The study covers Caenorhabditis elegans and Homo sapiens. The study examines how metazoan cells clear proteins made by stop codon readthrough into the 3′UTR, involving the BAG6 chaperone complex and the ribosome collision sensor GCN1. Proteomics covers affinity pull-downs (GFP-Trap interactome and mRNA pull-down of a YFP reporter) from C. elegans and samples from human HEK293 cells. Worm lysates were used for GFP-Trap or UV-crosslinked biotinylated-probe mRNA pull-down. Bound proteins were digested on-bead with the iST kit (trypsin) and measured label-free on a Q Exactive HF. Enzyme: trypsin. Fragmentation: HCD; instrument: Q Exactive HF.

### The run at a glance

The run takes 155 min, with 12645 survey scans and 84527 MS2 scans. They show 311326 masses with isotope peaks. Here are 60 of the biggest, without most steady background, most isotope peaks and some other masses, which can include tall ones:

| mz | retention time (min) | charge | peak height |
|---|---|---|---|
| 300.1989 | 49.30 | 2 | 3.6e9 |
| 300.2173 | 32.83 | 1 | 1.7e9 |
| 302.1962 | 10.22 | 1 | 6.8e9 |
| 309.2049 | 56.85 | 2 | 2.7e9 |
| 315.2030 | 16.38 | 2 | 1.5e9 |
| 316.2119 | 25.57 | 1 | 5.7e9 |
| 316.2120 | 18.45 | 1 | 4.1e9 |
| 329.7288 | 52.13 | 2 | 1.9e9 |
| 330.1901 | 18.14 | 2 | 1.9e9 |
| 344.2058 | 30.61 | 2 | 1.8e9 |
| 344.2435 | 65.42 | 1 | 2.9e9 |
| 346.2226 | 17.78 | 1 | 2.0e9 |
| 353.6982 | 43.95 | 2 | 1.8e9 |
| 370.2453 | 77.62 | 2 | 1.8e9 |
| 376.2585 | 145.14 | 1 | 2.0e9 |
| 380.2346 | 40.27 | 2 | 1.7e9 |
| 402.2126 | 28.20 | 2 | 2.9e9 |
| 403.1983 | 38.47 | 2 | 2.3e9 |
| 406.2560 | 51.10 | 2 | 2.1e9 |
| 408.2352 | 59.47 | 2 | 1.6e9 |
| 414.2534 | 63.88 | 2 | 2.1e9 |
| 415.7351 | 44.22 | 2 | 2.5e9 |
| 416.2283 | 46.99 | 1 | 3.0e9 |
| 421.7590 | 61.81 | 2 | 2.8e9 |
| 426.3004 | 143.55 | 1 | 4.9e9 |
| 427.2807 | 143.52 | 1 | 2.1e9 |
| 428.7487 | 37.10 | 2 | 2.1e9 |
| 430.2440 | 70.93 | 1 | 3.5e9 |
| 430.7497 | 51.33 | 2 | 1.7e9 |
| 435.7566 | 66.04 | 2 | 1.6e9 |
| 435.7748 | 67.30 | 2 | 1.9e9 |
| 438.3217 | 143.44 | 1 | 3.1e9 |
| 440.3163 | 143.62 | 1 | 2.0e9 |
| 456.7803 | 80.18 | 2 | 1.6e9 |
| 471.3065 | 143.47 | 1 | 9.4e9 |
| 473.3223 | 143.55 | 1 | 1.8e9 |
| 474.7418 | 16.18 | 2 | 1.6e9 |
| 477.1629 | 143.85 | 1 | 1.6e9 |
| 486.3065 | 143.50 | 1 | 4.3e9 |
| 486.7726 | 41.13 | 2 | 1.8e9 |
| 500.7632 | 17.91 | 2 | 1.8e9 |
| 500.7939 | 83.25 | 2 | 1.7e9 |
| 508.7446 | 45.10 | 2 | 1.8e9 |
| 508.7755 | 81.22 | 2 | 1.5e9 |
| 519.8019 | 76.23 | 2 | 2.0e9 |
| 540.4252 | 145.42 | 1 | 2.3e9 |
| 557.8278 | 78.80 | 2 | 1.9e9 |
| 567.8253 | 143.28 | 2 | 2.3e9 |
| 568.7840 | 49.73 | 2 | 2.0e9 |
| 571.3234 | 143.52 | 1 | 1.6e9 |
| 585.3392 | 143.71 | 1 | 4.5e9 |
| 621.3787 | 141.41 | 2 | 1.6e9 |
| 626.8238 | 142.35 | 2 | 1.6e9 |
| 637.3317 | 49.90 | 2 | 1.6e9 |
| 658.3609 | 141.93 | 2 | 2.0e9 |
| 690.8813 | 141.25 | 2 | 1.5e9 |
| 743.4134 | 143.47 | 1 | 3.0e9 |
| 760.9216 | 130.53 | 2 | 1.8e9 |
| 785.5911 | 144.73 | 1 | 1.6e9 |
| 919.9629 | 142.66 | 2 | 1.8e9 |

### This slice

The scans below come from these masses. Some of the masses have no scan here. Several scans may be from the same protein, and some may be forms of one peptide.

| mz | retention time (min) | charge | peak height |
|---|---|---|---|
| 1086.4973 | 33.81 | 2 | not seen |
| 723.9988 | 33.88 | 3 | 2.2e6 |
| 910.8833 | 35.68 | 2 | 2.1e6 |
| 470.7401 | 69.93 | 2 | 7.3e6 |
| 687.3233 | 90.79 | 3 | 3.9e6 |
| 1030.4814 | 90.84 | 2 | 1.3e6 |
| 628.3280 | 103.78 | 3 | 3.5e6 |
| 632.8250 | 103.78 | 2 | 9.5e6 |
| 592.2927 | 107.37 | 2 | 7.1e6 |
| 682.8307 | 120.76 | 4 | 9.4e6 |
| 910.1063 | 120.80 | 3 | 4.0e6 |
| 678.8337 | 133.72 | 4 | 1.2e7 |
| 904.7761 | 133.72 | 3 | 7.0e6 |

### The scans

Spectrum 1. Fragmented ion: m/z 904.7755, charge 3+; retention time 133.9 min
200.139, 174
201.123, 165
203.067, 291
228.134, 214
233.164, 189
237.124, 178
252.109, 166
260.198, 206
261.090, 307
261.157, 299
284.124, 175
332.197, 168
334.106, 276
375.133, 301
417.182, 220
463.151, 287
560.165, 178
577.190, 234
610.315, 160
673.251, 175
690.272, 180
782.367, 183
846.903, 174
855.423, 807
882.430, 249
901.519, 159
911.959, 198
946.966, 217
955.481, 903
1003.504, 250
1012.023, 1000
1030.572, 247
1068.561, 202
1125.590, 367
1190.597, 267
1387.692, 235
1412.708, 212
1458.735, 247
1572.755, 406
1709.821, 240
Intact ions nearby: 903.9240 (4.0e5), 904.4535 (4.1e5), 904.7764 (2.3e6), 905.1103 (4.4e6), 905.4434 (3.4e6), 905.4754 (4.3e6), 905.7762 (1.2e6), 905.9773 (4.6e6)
Possible peptides:
  SDMENIISIHNANNEEAWREVLK (near certain)
Source protein: Probable holocytochrome-c-type synthase (cchl-1, P53703)
Interpreted peaks: 200.139 internal NI-CO, 201.123 internal IS, 203.067 b2, 228.134 internal NI, 252.109 internal HN, 260.198 y2, 261.090 internal ME, 334.106 b3, 375.133 internal MEN, 463.151 b4, 560.165 b5-NH3, 577.190 b5, 673.251 b6-NH3, 690.272 b6, 846.903 y14-NH3^2+, 855.423 y14^2+, 901.519 y7, 911.959 y15^2+, 946.966 y16-NH3^2+, 955.481 y16^2+, 1003.504 y17-NH3^2+, 1012.023 y17^2+, 1030.572 y8, 1068.561 y18^2+, 1125.590 y19^2+, 1387.692 y11, 1458.735 y12, 1572.755 y13, 1709.821 y14

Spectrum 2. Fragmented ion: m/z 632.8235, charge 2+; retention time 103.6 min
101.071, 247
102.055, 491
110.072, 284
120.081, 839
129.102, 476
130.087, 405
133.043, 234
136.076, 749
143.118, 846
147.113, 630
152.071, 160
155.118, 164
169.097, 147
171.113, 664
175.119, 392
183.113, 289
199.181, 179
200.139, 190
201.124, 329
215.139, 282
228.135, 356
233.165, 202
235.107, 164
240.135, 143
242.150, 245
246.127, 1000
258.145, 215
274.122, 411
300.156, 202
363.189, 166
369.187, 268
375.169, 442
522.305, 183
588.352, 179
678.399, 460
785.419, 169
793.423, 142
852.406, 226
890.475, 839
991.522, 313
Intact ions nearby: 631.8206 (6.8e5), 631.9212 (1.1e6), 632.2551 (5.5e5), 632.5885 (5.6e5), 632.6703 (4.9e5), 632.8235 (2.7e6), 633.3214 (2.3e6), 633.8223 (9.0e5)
Possible peptides:
  C[+57.0215]LTPDGVFISR (near certain)
Source protein: Innexin-5 (inx-5, Q23027)
Interpreted peaks: 120.081 imm. F, 133.043 a1, 175.119 y1, 246.127 a2, 274.122 b2, 375.169 b3, 522.305 y4, 678.399 y6, 793.423 y7, 890.475 y8, 991.522 y9

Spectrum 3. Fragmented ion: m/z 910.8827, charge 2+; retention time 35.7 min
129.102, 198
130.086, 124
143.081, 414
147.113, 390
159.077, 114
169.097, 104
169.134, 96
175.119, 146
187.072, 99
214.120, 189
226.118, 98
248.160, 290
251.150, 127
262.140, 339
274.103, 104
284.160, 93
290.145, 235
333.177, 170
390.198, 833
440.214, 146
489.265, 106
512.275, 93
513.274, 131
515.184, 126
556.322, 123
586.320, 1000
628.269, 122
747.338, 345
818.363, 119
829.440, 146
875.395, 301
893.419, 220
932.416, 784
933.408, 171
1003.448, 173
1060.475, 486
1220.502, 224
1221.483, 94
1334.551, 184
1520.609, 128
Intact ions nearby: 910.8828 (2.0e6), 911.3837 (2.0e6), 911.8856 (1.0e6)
Possible peptides: none found

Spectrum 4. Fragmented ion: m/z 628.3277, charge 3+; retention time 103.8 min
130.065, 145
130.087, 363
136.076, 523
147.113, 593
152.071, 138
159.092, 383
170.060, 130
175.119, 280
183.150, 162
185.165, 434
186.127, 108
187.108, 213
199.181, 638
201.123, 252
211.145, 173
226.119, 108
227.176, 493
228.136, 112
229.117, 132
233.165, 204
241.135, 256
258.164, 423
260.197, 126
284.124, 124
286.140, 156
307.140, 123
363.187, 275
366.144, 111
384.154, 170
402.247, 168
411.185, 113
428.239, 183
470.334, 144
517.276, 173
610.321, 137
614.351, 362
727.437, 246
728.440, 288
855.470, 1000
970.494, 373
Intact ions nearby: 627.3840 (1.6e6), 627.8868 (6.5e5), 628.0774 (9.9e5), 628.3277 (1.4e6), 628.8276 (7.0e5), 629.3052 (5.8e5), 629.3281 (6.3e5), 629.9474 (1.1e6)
Possible peptides: no reliable match

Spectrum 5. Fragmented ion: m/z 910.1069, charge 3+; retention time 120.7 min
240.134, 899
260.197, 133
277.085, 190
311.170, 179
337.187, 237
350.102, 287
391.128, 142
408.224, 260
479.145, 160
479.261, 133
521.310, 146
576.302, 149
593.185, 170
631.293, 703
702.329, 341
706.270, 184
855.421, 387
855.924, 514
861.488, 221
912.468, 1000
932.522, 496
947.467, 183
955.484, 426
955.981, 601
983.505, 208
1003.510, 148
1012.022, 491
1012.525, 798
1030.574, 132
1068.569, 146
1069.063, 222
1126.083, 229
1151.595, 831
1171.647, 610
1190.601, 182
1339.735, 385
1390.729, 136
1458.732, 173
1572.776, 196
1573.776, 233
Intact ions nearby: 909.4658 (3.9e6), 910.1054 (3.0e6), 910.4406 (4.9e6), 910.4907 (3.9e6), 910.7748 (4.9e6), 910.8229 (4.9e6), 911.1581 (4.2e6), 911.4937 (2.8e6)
Against scan 1, the neutral mass is about 15.99 Da heavier. Shared peaks include scan 1's y2, y8, y12, y13, y14^2+, y16^2+, y17^2+ and y18^2+. Shifted by that mass: scan 1's b3 to 350.102, b4 to 479.145, b5 to 593.185, b6 to 706.270.
Possible peptides:
  SDM[+15.9949]ENIISIHNANNEEAWREVLK (very likely)
Source protein: Probable holocytochrome-c-type synthase (cchl-1, P53703)
Interpreted peaks: 260.197 y2, 350.102 b3, 391.128 internal M[+15.9949]EN, 479.145 b4, 593.185 b5, 706.270 b6, 855.421 y14^2+, 855.924 y14^2+ iso1, 955.484 y16^2+, 955.981 y16^2+ iso1, 1003.510 y17-NH3^2+, 1012.022 y17^2+, 1012.525 y17^2+ iso1, 1030.574 y8, 1068.569 y18^2+, 1069.063 y18^2+ iso1, 1458.732 y12, 1572.776 y13, 1573.776 y13 iso1

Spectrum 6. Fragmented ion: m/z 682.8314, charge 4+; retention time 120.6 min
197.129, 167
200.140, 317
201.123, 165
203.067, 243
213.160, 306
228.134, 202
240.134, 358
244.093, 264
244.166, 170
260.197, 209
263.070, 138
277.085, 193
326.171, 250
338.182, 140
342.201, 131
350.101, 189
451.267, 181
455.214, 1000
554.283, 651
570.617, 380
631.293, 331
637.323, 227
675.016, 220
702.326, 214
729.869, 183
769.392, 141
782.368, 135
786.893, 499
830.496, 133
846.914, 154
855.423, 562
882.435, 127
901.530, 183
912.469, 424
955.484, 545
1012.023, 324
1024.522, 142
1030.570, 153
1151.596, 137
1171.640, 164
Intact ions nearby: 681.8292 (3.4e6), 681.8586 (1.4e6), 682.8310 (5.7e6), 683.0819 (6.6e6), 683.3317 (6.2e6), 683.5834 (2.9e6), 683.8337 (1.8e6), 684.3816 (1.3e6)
The same neutral mass as scan 5, in a different charge state and at about the same time. The peaks in common include that scan's b3, y2, y8, y14^2+, y16^2+ and y17^2+.
Possible peptides:
  SDM[+15.9949]ENIISIHNANNEEAWREVLK (near certain)
Source protein: Probable holocytochrome-c-type synthase (cchl-1, P53703)
Interpreted peaks: 200.140 internal NI-CO, 201.123 internal IS, 203.067 b2, 213.160 internal VL, 228.134 internal NI, 244.093 internal EN, 260.197 y2, 263.070 internal DM[+15.9949], 277.085 internal M[+15.9949]E, 338.182 internal SIH, 342.201 internal EVL, 350.101 b3, 451.267 y7^2+, 570.617 y14^3+, 637.323 y10^2+, 675.016 y17^3+, 729.869 y12^2+, 786.893 y13^2+, 830.496 y6, 846.914 y14-NH3^2+, 855.423 y14^2+, 901.530 y7, 955.484 y16^2+, 1012.023 y17^2+, 1030.570 y8

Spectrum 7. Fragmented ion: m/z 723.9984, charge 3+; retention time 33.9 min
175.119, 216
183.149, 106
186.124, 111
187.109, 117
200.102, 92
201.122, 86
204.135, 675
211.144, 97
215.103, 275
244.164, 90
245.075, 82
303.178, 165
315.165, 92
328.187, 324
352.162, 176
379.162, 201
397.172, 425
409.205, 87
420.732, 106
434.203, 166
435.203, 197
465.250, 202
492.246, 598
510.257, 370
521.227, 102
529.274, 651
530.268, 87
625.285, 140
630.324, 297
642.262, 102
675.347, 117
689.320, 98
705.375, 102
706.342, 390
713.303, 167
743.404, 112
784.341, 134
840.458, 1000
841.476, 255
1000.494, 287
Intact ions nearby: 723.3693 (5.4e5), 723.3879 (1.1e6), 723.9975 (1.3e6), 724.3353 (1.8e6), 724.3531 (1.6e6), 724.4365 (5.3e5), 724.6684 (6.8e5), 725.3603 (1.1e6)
Possible peptides:
  AQHSM[+15.9949]AAAGGGSQC[+57.0215]PLTPEQR (near certain)
Source protein: Probable holocytochrome-c-type synthase (cchl-1, P53703)
Interpreted peaks: 175.119 y1, 200.102 b2, 303.178 y2, 420.732 y7^2+, 529.274 y4, 630.324 y5, 642.262 b6, 713.303 b7, 743.404 y6, 784.341 b8, 840.458 y7, 1000.494 y8

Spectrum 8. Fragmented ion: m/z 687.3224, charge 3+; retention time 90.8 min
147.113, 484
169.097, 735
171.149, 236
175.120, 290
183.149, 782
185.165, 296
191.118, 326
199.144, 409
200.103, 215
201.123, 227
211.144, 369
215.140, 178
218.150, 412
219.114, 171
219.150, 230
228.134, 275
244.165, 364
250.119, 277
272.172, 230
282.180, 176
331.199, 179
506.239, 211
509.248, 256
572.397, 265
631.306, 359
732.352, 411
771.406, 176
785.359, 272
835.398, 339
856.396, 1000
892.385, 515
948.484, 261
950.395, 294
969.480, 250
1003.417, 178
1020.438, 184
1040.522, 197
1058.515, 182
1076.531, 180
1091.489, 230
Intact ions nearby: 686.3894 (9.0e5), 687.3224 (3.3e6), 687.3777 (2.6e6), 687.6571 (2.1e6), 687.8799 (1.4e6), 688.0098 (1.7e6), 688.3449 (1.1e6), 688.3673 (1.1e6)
Possible peptides:
  NSGHLFEAIAQC[+57.0215]TGENSPK (near certain)
Source protein: Glutaredoxin domain-containing protein (glrx-21, Q9N4P2)
Interpreted peaks: 147.113 y1, 244.165 y2, 331.199 y3, 509.248 b5, 631.306 y6, 732.352 y7, 785.359 b7, 856.396 b8, 892.385 y8, 969.480 b9, 1003.417 y9-NH3, 1020.438 y9, 1040.522 b10, 1091.489 y10

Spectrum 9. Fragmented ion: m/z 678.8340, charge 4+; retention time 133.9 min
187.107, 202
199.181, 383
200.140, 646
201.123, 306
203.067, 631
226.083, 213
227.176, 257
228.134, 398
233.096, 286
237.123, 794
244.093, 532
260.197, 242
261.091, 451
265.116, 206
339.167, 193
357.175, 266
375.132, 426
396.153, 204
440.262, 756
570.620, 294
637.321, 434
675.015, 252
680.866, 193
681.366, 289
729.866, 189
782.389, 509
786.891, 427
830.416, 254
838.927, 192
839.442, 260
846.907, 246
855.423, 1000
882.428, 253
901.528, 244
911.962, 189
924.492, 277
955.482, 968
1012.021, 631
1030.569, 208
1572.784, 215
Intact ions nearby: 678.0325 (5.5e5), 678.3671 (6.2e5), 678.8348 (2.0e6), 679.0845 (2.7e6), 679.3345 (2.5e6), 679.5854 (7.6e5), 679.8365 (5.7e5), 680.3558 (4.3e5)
The same neutral mass as scan 1, at another charge and at about the same time. The peaks in common include that scan's y2, y7, y8, y13, y14^2+, y15^2+, y16^2+ and y17^2+.
Possible peptides:
  SDMENIISIHNANNEEAWREVLK (near certain)
Source protein: Probable holocytochrome-c-type synthase (cchl-1, P53703)
Interpreted peaks: 199.181 internal II-CO, 200.140 internal NI-CO, 201.123 internal IS, 203.067 b2, 226.083 internal EN-H2O, 227.176 internal II, 228.134 internal NI, 233.096 internal ME-CO, 244.093 internal EN, 260.197 y2, 261.091 internal ME, 339.167 internal ENI-H2O, 357.175 internal ENI, 375.132 internal MEN, 570.620 y14^3+, 637.321 y10^2+, 675.015 y17^3+, 729.866 y12^2+, 786.891 y13^2+, 846.907 y14-NH3^2+, 855.423 y14^2+, 901.528 y7, 911.962 y15^2+, 955.482 y16^2+, 1012.021 y17^2+, 1030.569 y8, 1572.784 y13

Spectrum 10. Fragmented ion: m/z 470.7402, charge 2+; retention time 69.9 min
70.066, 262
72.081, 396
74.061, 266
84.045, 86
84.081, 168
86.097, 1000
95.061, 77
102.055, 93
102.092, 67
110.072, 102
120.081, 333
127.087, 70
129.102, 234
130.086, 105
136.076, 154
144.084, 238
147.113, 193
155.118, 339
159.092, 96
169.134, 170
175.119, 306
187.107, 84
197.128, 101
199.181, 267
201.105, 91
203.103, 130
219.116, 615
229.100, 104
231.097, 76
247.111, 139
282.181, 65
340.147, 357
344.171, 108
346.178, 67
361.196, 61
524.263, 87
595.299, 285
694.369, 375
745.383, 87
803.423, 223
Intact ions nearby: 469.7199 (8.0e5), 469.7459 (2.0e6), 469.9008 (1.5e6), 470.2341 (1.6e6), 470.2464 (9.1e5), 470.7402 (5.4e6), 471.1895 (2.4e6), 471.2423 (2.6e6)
Possible peptides:
  M[+15.9949]VVAYWR (near certain)
Source protein: Probable holocytochrome-c-type synthase (cchl-1, P53703)
Interpreted peaks: 72.081 imm. V, 136.076 imm. Y, 159.092 imm. W, 175.119 y1, 219.116 a2, 229.100 b2-H2O, 247.111 b2, 282.181 b3-CH4SO, 344.171 y2-NH3, 346.178 b3, 361.196 y2, 524.263 y3, 595.299 y4, 694.369 y5

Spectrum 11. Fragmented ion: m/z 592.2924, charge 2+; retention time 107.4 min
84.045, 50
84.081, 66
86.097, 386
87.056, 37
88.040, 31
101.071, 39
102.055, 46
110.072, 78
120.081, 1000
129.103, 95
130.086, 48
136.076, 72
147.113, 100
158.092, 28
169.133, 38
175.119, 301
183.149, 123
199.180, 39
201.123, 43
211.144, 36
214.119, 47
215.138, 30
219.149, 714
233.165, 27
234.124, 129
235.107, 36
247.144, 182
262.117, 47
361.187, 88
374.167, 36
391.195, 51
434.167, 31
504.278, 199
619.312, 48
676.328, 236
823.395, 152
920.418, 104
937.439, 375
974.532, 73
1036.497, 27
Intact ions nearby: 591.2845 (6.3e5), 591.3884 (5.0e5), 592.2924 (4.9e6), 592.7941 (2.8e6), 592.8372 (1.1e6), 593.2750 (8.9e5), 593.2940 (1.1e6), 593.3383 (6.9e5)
Possible peptides:
  FVNFGDITDR (near certain)
Source protein: Polypeptide N-acetylgalactosaminyltransferase 4 (gly-4, Q8I136)
Interpreted peaks: 86.097 imm. L/I, 87.056 imm. N, 88.040 imm. D, 120.081 imm. F, 158.092 y1-NH3, 175.119 y1, 214.119 internal VN, 215.138 internal IT, 219.149 a2, 234.124 internal NF-CO, 247.144 b2, 262.117 internal NF, 361.187 b3, 374.167 y3-NH3, 391.195 y3, 434.167 internal NFGD, 504.278 y4, 619.312 y5, 676.328 y6, 823.395 y7, 920.418 y8-NH3, 937.439 y8

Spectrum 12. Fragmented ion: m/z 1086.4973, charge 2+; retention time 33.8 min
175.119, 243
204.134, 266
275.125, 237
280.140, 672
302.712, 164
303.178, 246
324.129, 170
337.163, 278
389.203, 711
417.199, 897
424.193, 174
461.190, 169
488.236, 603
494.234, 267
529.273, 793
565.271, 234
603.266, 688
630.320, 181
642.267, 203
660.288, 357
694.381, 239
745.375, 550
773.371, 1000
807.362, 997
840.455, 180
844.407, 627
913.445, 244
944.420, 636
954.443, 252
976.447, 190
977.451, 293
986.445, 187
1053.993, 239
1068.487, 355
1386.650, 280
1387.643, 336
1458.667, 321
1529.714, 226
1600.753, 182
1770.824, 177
Possible peptides:
  AQHSM[+15.9949]AAAGGGSQC[+57.0215]PLTPEQR via the M+2 peak (toss-up)
  AQHSM[+15.9949]AAAGGGSQ[+0.9840]C[+57.0215]PLTPEQR via the M+1 peak (toss-up)
A deamidated peptide is hard to tell from a heavier isotope of the unmodified one.
Source protein: Probable holocytochrome-c-type synthase (cchl-1, P53703)
Interpreted peaks for the first candidate: 175.119 y1, 303.178 y2, 337.163 b3, 424.193 b4, 529.273 y4, 630.320 y5, 642.267 b6, 840.455 y7, 1386.650 y13, 1387.643 y13 iso1

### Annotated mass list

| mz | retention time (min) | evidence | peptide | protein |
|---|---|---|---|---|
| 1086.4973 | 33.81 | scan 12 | AQHSM[+15.9949]AAAGGGSQC[+57.0215]PLTPEQR via the M+2 peak (uncertain) | cchl-1 |
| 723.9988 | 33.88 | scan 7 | AQHSM[+15.9949]AAAGGGSQC[+57.0215]PLTPEQR | cchl-1 |
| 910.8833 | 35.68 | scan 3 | unlabelled | - |
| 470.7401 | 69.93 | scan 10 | M[+15.9949]VVAYWR | cchl-1 |
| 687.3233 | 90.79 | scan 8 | NSGHLFEAIAQC[+57.0215]TGENSPK | glrx-21 |
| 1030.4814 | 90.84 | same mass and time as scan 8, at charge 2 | NSGHLFEAIAQC[+57.0215]TGENSPK | glrx-21 |
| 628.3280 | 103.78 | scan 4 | unlabelled | - |
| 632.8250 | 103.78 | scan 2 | C[+57.0215]LTPDGVFISR | inx-5 |
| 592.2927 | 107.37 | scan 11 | FVNFGDITDR | gly-4 |
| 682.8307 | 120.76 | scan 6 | SDM[+15.9949]ENIISIHNANNEEAWREVLK | cchl-1 |
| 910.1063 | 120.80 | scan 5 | SDM[+15.9949]ENIISIHNANNEEAWREVLK | cchl-1 |
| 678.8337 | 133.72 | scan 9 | SDMENIISIHNANNEEAWREVLK | cchl-1 |
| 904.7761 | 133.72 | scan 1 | SDMENIISIHNANNEEAWREVLK | cchl-1 |

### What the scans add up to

- Scans 1, 5, 6, 7, 9, 10 and 12: 3 peptides of Probable holocytochrome-c-type synthase (cchl-1, P53703). These scans cover residues 23-43, 134-156 and 250-256 of its 280 residues.